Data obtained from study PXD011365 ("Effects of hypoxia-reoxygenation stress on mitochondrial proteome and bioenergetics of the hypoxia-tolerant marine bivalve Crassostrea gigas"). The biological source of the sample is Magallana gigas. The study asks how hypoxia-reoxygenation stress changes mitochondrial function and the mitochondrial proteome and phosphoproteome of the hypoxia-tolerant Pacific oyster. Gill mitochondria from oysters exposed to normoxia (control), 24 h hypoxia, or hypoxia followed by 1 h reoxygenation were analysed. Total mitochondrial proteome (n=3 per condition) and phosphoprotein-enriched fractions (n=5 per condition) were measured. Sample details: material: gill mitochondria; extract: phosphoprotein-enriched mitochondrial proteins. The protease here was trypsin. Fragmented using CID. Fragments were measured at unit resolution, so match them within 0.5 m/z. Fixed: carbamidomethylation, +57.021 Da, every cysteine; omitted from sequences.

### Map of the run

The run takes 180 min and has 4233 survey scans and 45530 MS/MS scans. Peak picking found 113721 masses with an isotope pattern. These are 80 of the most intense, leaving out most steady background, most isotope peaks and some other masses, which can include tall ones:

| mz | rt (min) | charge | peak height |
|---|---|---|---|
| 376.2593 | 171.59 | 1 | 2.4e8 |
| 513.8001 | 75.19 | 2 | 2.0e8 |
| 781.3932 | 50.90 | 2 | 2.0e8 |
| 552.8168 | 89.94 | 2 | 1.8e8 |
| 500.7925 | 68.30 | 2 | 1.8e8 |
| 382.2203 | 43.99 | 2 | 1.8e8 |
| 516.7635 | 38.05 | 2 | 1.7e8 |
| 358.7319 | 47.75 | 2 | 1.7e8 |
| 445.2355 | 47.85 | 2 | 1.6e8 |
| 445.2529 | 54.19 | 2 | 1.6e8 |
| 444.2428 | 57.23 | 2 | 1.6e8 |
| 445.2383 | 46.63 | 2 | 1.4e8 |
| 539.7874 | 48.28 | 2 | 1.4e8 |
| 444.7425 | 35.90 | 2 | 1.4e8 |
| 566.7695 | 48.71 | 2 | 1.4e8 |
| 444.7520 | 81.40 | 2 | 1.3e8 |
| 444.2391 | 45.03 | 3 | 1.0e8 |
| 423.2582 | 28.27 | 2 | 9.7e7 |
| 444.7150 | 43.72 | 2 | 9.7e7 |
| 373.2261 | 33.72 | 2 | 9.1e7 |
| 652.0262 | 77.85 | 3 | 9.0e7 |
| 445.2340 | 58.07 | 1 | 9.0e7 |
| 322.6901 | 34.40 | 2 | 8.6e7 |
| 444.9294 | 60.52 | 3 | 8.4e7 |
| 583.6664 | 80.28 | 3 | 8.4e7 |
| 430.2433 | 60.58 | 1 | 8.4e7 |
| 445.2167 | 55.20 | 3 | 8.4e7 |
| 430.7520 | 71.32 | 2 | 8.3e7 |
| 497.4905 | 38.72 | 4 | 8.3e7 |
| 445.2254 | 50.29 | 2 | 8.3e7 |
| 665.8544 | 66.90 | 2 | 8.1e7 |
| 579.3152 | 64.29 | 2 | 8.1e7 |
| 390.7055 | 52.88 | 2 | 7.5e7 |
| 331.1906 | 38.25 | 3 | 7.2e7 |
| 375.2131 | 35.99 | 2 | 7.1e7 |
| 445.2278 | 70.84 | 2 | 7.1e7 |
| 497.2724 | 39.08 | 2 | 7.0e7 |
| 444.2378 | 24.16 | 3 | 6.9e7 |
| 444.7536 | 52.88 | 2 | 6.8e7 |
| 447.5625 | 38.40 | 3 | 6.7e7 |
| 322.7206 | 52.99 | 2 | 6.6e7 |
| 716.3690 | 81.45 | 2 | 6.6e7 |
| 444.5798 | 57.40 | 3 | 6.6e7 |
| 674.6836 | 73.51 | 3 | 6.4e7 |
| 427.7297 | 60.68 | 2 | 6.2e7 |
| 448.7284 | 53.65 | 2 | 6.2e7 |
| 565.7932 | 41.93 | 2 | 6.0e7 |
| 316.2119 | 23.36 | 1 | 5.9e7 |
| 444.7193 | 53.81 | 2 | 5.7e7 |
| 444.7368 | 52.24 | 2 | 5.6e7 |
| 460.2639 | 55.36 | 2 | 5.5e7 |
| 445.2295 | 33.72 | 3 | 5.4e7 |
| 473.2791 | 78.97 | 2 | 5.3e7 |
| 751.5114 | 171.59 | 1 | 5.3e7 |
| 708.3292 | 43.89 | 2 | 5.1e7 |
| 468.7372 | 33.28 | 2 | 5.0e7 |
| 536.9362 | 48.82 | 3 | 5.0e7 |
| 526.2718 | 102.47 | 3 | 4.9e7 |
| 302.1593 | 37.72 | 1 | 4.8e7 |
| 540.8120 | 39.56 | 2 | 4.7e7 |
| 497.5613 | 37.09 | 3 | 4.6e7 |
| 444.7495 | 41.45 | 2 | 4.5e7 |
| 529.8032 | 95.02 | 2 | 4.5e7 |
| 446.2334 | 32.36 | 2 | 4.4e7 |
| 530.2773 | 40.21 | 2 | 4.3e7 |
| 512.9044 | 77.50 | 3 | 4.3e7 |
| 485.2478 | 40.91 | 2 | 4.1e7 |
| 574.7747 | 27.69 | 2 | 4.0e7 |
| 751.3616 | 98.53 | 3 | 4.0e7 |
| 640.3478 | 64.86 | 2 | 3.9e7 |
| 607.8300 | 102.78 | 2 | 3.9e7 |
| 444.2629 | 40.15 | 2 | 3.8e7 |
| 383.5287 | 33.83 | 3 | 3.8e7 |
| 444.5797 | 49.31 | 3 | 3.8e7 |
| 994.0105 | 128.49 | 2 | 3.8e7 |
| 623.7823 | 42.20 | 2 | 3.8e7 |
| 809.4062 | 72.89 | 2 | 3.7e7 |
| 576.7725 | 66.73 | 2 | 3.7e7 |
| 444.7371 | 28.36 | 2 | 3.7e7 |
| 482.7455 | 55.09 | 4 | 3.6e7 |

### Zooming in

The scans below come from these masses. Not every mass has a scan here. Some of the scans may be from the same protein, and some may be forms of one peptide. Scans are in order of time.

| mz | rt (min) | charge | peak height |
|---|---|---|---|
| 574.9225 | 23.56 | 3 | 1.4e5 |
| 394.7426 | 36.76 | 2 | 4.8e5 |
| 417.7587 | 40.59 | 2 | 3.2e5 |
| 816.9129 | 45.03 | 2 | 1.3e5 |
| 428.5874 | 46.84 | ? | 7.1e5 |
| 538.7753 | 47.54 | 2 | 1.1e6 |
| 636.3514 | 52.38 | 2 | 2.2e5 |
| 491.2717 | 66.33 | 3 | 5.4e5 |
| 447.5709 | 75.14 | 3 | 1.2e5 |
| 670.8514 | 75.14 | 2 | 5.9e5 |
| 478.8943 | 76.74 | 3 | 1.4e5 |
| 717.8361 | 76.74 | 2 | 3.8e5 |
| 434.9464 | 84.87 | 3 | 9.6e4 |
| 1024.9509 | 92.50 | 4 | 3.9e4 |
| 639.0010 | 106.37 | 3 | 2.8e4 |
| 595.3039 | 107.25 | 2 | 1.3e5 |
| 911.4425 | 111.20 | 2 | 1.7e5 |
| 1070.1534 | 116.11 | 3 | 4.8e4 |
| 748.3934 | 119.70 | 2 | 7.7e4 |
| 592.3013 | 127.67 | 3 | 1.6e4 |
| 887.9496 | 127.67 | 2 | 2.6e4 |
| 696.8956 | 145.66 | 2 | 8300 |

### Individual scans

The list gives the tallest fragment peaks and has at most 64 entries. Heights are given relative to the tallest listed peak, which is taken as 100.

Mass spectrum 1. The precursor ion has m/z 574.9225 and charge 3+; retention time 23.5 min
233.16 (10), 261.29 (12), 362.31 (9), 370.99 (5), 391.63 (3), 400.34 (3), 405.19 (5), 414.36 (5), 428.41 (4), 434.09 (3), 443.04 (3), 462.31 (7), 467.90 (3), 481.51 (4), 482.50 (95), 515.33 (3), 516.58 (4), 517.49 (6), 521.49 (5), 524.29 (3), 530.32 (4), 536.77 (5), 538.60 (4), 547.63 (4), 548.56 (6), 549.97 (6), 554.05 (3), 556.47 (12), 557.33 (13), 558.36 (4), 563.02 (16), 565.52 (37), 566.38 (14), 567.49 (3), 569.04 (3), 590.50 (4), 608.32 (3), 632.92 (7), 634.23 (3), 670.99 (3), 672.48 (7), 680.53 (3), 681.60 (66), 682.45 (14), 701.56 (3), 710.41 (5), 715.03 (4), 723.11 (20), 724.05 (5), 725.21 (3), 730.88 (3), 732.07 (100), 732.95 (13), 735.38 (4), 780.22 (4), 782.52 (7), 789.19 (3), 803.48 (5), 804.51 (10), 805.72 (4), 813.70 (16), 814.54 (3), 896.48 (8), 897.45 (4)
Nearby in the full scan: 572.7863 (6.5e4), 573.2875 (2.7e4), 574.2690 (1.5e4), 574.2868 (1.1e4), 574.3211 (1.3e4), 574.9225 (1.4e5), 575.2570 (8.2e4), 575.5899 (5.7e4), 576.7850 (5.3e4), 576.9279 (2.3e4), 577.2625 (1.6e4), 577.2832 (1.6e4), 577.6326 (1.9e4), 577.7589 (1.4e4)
Explained peaks: 782.52: y6, 896.48: y8, 517.49: y9++, 632.92: y12++, 681.60: y13++, 732.07: y14++, 813.70: y15++, 261.29: b2, 362.31: b3, 414.36: b8++, 723.11: y14-H2O++, 804.51: y15-H2O++, 233.16: a2, 897.45: y8 isotope
Rank 1: PYTPSSGHGGPSCYQK
Posterior probability: 99%

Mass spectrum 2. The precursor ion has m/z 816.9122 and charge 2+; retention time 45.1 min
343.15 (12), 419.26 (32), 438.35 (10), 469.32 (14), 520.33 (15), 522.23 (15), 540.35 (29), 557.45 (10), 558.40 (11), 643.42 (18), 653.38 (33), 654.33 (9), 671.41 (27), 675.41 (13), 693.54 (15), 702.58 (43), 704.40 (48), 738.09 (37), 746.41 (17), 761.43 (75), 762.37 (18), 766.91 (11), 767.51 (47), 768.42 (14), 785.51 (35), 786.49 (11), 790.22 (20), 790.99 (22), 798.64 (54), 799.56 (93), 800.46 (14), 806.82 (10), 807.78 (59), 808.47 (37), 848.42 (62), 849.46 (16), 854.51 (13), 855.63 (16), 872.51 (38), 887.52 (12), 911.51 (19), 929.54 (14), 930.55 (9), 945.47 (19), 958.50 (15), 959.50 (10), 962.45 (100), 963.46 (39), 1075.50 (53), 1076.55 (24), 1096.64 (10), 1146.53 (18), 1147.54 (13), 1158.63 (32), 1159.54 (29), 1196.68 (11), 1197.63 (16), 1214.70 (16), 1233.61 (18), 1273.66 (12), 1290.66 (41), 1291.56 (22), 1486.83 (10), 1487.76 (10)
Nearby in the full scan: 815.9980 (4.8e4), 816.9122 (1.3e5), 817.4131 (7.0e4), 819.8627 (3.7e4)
Explained peaks: 419.26: y4, 520.33: y5, 704.40: y7, 761.43: y8, 848.42: y9, 962.45: y10, 1075.50: y11, 1146.53: y12, 1233.61: y13, 1290.66: y14, 702.58: y15++, 738.09: y16++, 343.15: b4, 558.40: b7, 671.41: b8, 785.51: b9, 872.51: b10, 929.54: b11, 1214.70: b14, 1486.83: b17, 945.47: y10-NH3, 693.54: y15-H2O++, 469.32: b6-H2O, 540.35: b7-H2O, 653.38: b8-H2O, 767.51: b9-H2O, 854.51: b10-H2O, 911.51: b11-H2O, 1096.64: b13-NH3, 1196.68: b14-H2O, 1197.63: b14-NH3, 643.42: a8, 1273.66: y14-NH3 or a15, 807.78: prec-H2O++, 654.33: b8-H2O isotope, 762.37: y8 isotope, 786.49: b9 isotope, 849.46: y9 isotope, 930.55: b11 isotope, 963.46: y10 isotope, 1076.55: y11 isotope, 1147.54: y12 isotope, 1291.56: y14 isotope, 1487.76: b17 isotope
Rank 1: SAALGSALNSGPSTSANK
Posterior probability: 99%

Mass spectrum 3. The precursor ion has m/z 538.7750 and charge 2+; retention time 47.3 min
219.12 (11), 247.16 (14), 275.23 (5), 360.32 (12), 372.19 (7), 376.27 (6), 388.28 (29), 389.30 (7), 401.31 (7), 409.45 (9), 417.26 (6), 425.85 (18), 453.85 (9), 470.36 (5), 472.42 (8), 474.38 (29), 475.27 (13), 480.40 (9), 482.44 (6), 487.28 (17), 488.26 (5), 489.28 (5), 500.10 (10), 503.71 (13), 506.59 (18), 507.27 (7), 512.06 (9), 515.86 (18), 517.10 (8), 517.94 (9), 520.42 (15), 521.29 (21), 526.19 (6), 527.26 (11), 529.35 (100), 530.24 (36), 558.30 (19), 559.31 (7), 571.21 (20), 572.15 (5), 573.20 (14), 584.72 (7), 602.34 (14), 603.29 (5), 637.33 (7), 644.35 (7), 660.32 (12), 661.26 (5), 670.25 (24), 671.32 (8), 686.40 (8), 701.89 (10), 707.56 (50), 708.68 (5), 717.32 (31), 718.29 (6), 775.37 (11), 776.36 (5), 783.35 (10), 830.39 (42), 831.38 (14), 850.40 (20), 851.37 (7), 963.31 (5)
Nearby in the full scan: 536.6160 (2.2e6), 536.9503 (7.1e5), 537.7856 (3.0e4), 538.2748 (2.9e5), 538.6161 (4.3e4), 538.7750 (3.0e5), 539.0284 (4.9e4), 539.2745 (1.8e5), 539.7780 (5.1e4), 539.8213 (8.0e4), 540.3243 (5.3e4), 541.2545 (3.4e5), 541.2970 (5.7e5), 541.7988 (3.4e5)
Explained peaks: no ion series assigned
Rank 1: no confident match

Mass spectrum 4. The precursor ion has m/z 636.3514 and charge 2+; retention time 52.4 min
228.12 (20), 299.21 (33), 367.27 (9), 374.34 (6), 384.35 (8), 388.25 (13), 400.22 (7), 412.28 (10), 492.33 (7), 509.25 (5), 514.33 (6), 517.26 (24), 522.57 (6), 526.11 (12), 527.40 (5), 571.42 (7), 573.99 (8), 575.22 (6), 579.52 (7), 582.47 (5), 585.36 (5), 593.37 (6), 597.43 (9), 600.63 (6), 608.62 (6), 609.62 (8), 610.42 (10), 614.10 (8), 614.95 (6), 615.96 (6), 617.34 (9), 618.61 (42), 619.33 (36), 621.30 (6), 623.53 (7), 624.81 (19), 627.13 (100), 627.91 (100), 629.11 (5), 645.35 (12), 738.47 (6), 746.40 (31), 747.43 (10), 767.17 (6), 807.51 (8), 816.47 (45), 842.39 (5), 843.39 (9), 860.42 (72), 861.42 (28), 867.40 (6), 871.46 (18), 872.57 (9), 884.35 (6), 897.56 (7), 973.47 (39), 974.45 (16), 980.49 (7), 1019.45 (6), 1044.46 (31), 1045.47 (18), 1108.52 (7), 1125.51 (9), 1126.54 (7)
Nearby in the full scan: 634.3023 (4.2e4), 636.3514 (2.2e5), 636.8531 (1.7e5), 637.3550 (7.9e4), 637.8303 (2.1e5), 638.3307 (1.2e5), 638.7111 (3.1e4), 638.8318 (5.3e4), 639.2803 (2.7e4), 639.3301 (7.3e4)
Explained peaks: 388.25: y3, 517.26: y4, 645.35: y5, 746.40: y6, 860.42: y7, 973.47: y8, 1044.46: y9, 228.12: b2, 299.21: b3, 412.28: b4, 884.35: b8, 1125.51: b10, 842.39: y7-H2O, 843.39: y7-NH3, 509.25: b5-NH3, 738.47: b7-NH3, 867.40: b8-NH3, 980.49: b9-NH3, 1108.52: b10-NH3, 384.35: a4, 627.13: prec-H2O++, 747.43: y6 isotope, 861.42: y7 isotope, 974.45: y8 isotope, 1045.47: y9 isotope, 1126.54: b10 isotope
Rank 1: LNALNTQELQK
Posterior probability: 99%

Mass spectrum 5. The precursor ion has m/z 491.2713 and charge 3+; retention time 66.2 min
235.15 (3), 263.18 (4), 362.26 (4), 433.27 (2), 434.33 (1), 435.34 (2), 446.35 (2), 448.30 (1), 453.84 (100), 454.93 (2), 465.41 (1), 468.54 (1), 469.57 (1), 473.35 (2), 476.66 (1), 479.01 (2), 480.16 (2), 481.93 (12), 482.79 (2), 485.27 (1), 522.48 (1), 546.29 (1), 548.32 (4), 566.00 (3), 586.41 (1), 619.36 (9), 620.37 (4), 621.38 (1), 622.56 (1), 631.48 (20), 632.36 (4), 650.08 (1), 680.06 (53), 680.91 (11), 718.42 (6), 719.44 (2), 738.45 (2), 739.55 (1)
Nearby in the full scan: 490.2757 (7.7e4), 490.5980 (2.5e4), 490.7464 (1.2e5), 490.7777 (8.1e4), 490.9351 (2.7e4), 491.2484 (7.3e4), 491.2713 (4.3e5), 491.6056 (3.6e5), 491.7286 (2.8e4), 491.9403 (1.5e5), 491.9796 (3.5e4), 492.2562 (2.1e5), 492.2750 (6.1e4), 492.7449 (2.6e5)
Explained peaks: 566.00: y10++, 631.48: y11++, 680.06: y12++, 453.84: y12+++
Rank 1: IPMSPAIKNEIMK
Posterior probability: 99%

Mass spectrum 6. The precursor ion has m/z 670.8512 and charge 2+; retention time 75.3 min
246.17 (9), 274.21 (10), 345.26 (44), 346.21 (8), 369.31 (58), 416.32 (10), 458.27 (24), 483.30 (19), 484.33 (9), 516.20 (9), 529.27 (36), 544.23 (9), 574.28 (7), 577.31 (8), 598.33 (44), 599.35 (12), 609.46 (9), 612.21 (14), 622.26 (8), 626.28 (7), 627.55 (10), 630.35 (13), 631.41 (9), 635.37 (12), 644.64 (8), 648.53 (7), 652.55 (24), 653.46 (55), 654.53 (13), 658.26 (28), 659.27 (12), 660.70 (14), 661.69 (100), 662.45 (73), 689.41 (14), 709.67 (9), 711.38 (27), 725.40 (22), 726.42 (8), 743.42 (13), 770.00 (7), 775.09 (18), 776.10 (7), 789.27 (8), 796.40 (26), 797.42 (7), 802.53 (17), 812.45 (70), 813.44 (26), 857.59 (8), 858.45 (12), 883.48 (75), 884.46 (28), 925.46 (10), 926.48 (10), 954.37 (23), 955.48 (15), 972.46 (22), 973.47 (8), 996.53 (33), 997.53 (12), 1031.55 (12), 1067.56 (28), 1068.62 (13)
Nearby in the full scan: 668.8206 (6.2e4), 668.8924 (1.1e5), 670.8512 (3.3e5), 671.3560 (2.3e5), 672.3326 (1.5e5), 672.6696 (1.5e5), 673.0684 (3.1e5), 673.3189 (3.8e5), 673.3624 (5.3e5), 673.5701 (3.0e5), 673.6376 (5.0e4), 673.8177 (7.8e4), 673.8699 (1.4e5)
Explained peaks: 369.31: y3, 483.30: y4, 598.33: y5, 711.38: y6, 812.45: y7, 883.48: y8, 996.53: y9, 1067.56: y10, 274.21: b2, 345.26: b3, 458.27: b4, 529.27: b5, 630.35: b6, 743.42: b7, 858.45: b8, 972.46: b9, 725.40: b7-H2O, 246.17: a2, 661.69: prec-H2O++, 599.35: y5 isotope, 726.42: b7-H2O isotope, 813.44: y7 isotope, 884.46: y8 isotope, 973.47: b9 isotope, 997.53: y9 isotope, 1068.62: y10 isotope
Rank 1: CLALATIDNPPR
Posterior probability: 99%

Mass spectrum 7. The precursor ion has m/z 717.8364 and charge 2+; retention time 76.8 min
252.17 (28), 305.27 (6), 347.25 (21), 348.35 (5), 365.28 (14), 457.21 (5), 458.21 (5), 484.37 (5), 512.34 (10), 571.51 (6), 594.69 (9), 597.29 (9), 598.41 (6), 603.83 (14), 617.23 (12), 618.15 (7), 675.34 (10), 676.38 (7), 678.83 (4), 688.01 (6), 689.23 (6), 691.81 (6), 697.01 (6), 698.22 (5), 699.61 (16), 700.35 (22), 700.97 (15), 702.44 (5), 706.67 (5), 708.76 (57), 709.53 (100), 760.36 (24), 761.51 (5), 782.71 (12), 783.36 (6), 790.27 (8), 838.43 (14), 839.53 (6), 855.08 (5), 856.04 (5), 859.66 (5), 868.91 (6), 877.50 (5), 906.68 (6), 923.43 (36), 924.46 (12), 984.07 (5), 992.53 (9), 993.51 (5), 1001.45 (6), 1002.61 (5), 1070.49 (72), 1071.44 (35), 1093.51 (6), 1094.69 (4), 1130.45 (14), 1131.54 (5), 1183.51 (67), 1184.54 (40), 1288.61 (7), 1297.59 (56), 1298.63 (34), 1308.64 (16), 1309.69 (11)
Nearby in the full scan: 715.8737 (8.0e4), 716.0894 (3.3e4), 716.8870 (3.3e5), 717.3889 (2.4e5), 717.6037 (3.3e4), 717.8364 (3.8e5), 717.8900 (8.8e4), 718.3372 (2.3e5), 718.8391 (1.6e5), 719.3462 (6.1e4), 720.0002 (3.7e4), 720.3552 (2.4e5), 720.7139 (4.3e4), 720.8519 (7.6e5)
Explained peaks: 305.27: y3, 597.29: y5, 760.36: y6, 923.43: y7, 1070.49: y8, 1183.51: y9, 1297.59: y10, 252.17: b2, 365.28: b3, 512.34: b4, 675.34: b5, 838.43: b6, 1001.45: b7, 1130.45: b8, 1288.61: b10, 347.25: b3-H2O, 484.37: a4, 708.76: prec-H2O++, 761.51: y6 isotope, 839.53: b6 isotope, 924.46: y7 isotope, 1071.44: y8 isotope, 1131.54: b8 isotope, 1184.54: y9 isotope, 1298.63: y10 isotope
Rank 1: HNIFYYYESAK
Posterior probability: 99%

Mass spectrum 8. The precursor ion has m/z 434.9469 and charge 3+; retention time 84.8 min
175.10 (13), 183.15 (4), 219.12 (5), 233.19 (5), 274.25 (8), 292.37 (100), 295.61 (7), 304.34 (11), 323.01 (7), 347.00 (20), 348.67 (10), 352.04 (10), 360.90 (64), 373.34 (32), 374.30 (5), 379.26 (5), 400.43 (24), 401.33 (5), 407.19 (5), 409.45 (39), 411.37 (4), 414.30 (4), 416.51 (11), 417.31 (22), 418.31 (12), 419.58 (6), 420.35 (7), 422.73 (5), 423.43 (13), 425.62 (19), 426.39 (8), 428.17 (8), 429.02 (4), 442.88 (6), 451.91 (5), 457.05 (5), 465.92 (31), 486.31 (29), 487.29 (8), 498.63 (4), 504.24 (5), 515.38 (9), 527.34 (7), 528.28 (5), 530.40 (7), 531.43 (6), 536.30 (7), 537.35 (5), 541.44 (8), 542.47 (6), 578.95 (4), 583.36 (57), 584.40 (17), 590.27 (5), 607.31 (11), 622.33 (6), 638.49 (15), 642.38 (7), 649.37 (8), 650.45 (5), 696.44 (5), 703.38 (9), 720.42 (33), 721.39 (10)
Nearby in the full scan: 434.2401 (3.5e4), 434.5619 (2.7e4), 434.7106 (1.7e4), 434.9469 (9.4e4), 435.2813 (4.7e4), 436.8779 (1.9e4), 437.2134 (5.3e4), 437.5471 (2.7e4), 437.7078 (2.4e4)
Explained peaks: 175.10: y1, 274.25: y2, 373.34: y3, 486.31: y4, 583.36: y5, 292.37: y5++, 696.44: y6, 379.26: b3, 607.31: b5, 304.34: b5++, 720.42: b6, 360.90: b6++, 409.45: b7++, 465.92: b8++, 515.38: b9++, 703.38: b6-NH3, 400.43: b7-H2O++, 374.30: y3 isotope, 487.29: y4 isotope, 584.40: y5 isotope, 721.39: b6 isotope
Rank 1: KLHLDLPLVVR
Posterior probability: 99%

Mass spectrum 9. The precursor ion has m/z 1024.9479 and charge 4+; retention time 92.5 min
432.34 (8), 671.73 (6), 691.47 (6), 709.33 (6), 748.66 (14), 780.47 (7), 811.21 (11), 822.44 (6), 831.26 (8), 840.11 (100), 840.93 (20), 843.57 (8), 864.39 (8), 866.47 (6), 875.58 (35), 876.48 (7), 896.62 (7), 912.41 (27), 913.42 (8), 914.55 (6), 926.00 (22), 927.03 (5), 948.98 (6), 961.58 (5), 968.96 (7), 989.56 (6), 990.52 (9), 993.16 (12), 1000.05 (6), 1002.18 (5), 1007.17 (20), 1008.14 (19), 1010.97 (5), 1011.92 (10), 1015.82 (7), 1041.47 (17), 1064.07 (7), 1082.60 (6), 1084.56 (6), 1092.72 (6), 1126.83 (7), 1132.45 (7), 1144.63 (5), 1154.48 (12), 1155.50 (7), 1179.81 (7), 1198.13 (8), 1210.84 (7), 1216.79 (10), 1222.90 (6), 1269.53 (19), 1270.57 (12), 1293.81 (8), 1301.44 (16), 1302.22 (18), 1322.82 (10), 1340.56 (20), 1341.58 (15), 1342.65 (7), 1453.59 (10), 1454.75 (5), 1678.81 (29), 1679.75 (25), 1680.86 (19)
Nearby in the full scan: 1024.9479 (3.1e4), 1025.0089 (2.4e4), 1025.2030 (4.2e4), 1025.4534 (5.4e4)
Explained peaks: no ion series assigned
Rank 1: no confident match

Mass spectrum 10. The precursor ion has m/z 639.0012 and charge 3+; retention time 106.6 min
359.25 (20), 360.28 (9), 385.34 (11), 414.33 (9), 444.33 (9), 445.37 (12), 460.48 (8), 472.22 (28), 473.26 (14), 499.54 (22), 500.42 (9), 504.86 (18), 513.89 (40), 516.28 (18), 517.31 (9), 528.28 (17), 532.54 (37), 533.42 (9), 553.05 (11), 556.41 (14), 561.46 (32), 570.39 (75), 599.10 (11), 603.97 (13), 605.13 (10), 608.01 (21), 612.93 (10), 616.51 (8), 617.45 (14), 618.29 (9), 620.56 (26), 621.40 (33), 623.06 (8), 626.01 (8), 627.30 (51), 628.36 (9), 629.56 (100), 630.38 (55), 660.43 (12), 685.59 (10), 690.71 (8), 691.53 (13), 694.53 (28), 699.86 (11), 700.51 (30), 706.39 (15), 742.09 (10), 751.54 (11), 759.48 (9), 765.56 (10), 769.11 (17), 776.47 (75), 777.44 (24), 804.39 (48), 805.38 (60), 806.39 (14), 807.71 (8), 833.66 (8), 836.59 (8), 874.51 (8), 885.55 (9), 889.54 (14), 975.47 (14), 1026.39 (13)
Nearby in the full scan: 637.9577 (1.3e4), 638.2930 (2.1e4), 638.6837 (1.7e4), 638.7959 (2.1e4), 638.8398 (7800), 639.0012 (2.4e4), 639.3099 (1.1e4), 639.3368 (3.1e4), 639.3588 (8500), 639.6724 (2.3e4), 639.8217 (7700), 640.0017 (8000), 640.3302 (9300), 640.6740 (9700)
Explained peaks: 414.33: y4, 528.28: y5, 629.56: y6, 776.47: y7, 889.54: y8, 445.37: y8++, 553.05: y11++, 1026.39: b9, 513.89: b9++, 570.39: b10++, 694.53: b12++, 751.54: b13++, 561.46: b10-H2O++, 777.44: y7 isotope
Rank 1: QYKDYLSGAIFTNPGLK
Posterior probability: 75%
Could also be: anything else [25%]

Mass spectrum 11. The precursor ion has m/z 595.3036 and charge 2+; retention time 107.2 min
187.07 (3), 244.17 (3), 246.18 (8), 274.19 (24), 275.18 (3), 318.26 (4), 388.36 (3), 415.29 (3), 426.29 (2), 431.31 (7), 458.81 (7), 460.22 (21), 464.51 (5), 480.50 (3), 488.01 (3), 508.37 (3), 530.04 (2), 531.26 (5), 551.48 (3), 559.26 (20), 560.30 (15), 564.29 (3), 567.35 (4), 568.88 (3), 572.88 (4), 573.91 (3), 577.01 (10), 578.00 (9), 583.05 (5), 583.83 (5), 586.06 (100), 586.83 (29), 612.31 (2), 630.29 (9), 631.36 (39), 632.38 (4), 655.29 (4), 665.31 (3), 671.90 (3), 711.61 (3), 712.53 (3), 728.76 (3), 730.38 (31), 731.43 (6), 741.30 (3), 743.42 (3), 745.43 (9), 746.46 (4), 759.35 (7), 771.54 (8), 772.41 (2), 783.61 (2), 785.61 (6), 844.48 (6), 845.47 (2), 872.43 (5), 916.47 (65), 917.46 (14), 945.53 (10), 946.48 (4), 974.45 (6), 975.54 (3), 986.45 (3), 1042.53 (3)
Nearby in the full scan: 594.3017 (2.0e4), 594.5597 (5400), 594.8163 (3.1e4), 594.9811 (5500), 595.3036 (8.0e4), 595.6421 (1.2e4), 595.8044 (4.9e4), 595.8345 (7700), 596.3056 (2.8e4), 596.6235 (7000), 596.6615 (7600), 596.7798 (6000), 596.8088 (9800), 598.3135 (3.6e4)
Explained peaks: 318.26: y3, 431.31: y4, 560.30: y5, 631.36: y6, 730.38: y7, 916.47: y8, 274.19: b2, 460.22: b3, 559.26: b4, 630.29: b5, 759.35: b6, 872.43: b7, 986.45: b8, 187.07: y2-NH3, 612.31: b5-H2O, 741.30: b6-H2O, 246.18: a2, 531.26: a4, 844.48: a7, 586.06: prec-H2O++, 632.38: y6 isotope, 917.46: y8 isotope
Rank 1: SWWVAELNGK
Posterior probability: 99%

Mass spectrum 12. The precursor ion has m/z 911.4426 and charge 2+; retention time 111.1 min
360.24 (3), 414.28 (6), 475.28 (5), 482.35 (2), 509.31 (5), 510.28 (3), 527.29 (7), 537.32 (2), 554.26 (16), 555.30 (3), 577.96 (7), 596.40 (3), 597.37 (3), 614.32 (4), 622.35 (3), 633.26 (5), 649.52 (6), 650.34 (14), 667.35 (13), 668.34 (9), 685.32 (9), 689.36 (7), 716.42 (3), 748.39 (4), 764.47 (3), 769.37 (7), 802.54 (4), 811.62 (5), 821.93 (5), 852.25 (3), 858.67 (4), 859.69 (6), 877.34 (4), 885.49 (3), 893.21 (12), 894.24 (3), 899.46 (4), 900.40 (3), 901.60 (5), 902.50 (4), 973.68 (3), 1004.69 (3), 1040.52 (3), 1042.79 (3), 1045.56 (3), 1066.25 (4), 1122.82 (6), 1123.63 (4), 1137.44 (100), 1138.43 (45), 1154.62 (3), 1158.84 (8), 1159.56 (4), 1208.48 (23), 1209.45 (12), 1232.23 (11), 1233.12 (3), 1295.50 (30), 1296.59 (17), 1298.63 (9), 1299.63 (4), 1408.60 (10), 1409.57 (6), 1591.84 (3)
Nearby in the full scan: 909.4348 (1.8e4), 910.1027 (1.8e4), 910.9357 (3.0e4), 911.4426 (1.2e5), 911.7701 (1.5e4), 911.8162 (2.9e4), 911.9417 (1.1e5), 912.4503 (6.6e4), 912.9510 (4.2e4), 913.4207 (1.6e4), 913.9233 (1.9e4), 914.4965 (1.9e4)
Explained peaks: 360.24: y4, 633.26: y6, 748.39: y7, 877.34: y8, 1040.52: y9, 1137.44: y10, 1208.48: y11, 1295.50: y12, 1408.60: y13, 414.28: b4, 527.29: b5, 614.32: b6, 685.32: b7, 509.31: b5-H2O, 667.35: b7-H2O, 764.47: b8-H2O, 1138.43: y10 isotope, 1209.45: y11 isotope, 1296.59: y12 isotope, 1409.57: y13 isotope
Rank 1: SLNVLSAPYEDSWGAGR
Posterior probability: 99%

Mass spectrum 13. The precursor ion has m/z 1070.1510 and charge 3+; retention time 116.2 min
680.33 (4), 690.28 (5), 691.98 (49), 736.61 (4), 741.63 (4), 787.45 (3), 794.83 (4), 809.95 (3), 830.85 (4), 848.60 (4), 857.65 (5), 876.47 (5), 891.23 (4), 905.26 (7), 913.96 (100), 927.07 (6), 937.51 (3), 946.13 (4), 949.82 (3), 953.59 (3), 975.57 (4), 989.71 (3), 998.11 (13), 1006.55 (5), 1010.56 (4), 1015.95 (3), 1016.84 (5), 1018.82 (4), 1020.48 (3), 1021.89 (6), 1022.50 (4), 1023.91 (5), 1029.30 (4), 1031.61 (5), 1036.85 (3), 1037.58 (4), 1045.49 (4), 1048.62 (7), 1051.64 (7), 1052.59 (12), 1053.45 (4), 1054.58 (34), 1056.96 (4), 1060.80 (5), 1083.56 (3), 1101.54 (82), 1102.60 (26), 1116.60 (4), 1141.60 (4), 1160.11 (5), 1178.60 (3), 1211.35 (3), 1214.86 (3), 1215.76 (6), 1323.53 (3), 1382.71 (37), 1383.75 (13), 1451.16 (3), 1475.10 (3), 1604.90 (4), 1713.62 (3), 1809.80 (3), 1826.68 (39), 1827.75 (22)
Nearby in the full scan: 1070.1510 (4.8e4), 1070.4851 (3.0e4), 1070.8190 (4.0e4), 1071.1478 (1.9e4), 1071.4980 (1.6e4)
Explained peaks: 1101.54: y10, 1382.71: y13, 691.98: y13++, 1713.62: b17, 1826.68: b18, 913.96: b18++, 998.11: b20++, 1054.58: b21++, 1475.10: b29++, 1083.56: y10-H2O, 1323.53: b13-NH3, 1102.60: y10 isotope, 1383.75: y13 isotope, 1827.75: b18 isotope
Rank 1: TGGSSNADDEDQYGDSNIPAIPAQDLTDTIK
Posterior probability: 60%
Could also be: anything else [40%]

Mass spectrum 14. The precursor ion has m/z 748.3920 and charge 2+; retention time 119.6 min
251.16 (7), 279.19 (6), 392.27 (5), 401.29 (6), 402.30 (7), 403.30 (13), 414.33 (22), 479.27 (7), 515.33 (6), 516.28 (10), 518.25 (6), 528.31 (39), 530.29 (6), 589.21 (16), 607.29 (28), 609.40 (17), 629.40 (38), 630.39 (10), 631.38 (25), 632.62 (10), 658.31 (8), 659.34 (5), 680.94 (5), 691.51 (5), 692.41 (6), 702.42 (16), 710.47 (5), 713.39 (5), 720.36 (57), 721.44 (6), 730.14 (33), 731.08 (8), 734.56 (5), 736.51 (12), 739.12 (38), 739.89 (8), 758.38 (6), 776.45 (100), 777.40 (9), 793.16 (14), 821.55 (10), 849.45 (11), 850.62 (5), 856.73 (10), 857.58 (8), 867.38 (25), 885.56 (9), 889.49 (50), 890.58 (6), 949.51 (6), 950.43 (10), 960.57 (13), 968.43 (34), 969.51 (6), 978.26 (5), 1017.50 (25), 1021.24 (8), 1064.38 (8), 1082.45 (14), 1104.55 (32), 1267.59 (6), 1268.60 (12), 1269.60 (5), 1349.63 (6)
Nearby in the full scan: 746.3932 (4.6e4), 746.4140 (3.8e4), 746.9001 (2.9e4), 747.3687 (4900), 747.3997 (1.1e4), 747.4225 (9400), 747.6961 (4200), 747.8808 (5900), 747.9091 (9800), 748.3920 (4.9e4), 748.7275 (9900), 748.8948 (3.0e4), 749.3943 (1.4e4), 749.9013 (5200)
Explained peaks: 414.33: y4, 528.31: y5, 629.40: y6, 776.45: y7, 889.49: y8, 960.57: y9, 1017.50: y10, 1104.55: y11, 609.40: y12++, 279.19: b2, 392.27: b3, 479.27: b4, 607.29: b6, 720.36: b7, 867.38: b8, 968.43: b9, 1082.45: b10, 1349.63: b13, 758.38: y7-H2O, 518.25: b5-H2O, 589.21: b6-H2O, 702.42: b7-H2O, 849.45: b8-H2O, 950.43: b9-H2O, 251.16: a2, 692.41: a7, 739.12: prec-H2O++, 630.39: y6 isotope, 721.44: b7 isotope, 777.40: y7 isotope, 850.62: b8-H2O isotope, 890.58: y8 isotope, 969.51: b9 isotope
Rank 1: DYLSGAIFTNPGLK
Posterior probability: 99%

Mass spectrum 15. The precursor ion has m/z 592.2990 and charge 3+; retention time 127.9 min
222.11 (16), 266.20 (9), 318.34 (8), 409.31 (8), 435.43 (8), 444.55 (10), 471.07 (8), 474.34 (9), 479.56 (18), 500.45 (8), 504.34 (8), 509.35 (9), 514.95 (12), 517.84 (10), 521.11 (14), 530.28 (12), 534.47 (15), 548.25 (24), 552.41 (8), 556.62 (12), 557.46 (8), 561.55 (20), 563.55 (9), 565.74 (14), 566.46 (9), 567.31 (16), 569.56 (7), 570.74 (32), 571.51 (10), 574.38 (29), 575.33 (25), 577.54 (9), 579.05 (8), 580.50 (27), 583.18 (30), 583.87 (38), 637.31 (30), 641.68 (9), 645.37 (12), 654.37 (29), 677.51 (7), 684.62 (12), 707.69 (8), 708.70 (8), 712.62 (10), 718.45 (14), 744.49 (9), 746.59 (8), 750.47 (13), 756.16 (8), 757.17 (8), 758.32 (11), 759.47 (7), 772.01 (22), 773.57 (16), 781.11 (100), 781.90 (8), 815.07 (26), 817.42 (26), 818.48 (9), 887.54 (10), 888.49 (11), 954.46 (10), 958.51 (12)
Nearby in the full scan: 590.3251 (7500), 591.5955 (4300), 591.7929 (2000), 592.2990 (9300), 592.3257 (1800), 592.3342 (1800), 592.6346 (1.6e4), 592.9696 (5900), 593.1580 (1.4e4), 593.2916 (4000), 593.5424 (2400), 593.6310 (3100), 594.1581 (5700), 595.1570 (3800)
Explained peaks: 567.31: y5, 654.37: y6, 817.42: y7, 888.49: y8, 509.35: y9++, 565.74: y10++, 781.11: y14++, 645.37: b6, 758.32: b7, 887.54: b8, 958.51: b9, 561.55: b10++, 815.07: b15++, 637.31: y6-NH3, 500.45: y9-H2O++, 435.43: b8-H2O++, 677.51: b12-H2O++, 444.55: b8++ or y8++, 818.48: y7 isotope
Rank 1: LTPDAFIEAYSYTGVK
Posterior probability: 90%

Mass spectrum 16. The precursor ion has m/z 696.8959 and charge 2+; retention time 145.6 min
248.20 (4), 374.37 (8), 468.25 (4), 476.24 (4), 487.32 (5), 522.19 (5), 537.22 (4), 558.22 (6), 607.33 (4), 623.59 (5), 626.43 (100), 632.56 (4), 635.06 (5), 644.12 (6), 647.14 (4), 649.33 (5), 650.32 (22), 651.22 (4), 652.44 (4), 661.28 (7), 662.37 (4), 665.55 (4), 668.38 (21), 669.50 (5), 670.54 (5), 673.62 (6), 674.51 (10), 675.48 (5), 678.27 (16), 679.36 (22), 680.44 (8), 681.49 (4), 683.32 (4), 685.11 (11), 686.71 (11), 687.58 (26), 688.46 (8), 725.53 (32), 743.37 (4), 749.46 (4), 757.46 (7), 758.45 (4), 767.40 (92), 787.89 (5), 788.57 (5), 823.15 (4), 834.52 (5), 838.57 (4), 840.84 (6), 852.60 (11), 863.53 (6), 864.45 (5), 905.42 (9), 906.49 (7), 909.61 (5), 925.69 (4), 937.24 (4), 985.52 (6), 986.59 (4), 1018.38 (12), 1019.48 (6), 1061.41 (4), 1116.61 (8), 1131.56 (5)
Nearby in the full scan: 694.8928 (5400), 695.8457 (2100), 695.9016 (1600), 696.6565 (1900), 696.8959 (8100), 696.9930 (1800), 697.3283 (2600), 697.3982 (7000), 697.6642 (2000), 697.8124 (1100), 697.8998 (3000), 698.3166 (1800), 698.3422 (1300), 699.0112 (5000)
Explained peaks: 626.43: y5, 725.53: y6, 838.57: y7, 925.69: y8, 468.25: b4, 668.38: b6, 767.40: b7, 537.22: b5-H2O, 650.32: b6-H2O, 749.46: b7-H2O, 669.50: b6 isotope
Rank 1: [-17.0265]-QLDQSLVPLLQR
Posterior probability: 90%

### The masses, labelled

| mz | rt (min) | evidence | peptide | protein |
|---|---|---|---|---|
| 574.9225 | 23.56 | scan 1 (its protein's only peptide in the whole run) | PYTPSSGHGGPSCYQK | Reactive oxygen species modulator 1 (A0A8W8N366) (rests on one peptide) |
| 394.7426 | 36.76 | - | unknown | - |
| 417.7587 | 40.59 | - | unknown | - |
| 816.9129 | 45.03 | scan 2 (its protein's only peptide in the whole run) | SAALGSALNSGPSTSANK | Ig-like and fibronectin type-III domain-containing protein C25G4.10 (A0A8W8KXC1) (rests on one peptide) |
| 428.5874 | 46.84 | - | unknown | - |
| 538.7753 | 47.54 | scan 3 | unknown | - |
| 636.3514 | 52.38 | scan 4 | LNALNTQELQK | Alanine--tRNA ligase (K1QT13) |
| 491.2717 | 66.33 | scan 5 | IPMSPAIKNEIMK | Calcium-transporting ATPase (A0A8W8KGA5) |
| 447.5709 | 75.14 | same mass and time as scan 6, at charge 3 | CLALATIDNPPR | Calcium-transporting ATPase (A0A8W8KGA5) |
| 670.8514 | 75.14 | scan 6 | CLALATIDNPPR | Calcium-transporting ATPase (A0A8W8KGA5) |
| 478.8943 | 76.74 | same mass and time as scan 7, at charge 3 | HNIFYYYESAK | Src kinase-associated phosphoprotein 2 (A0A8W8JQR1) |
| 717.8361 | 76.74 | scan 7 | HNIFYYYESAK | Src kinase-associated phosphoprotein 2 (A0A8W8JQR1) |
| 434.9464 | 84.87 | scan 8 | KLHLDLPLVVR | Succinate--CoA ligase [GDP-forming] subunit beta, mitochondrial (A0A8W8LVV8) |
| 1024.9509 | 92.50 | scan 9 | unknown | - |
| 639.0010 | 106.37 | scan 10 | QYKDYLSGAIFTNPGLK (uncertain) | VWFA and cache domain-containing protein 1 (K1Q5Q0), if the peptide is right |
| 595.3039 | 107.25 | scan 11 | SWWVAELNGK | Src kinase-associated phosphoprotein 2 (A0A8W8JQR1) |
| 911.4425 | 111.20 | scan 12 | SLNVLSAPYEDSWGAGR | VWFA and cache domain-containing protein 1 (K1Q5Q0) |
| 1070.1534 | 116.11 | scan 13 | TGGSSNADDEDQYGDSNIPAIPAQDLTDTIK (uncertain) | Src kinase-associated phosphoprotein 2 (A0A8W8JQR1), if the peptide is right |
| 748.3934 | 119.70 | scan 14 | DYLSGAIFTNPGLK | VWFA and cache domain-containing protein 1 (K1Q5Q0) |
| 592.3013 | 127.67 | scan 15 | LTPDAFIEAYSYTGVK | VWFA and cache domain-containing protein 1 (K1Q5Q0) |
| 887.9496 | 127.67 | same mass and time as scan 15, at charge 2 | LTPDAFIEAYSYTGVK | VWFA and cache domain-containing protein 1 (K1Q5Q0) |
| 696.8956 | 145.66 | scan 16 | [-17.0265]-QLDQSLVPLLQR | Alanine--tRNA ligase (K1QT13) |

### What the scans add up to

- Scans 4 and 16: 2 peptides of Alanine--tRNA ligase (CGI_10026971, K1QT13, Magallana gigas). These scans cover residues 258-269 and 789-799 of its 920 residues.
- Scans 5 and 6: 2 peptides of Calcium-transporting ATPase (A0A8W8KGA5, Magallana gigas). These scans cover residues 534-546 and 560-571 of its 1020 residues.
- Scans 7 and 11: 2 peptides of Src kinase-associated phosphoprotein 2 (A0A8W8JQR1, Magallana gigas). These scans cover residues 134-144 and 405-414 of its 431 residues. Scan 13 may belong here too.
- Scans 12, 14 and 15: 3 peptides of VWFA and cache domain-containing protein 1 (CGI_10013134, K1Q5Q0, Magallana gigas). These scans cover residues 612-627, 638-651 and 719-735 of its 1124 residues. Scan 10 may belong here too.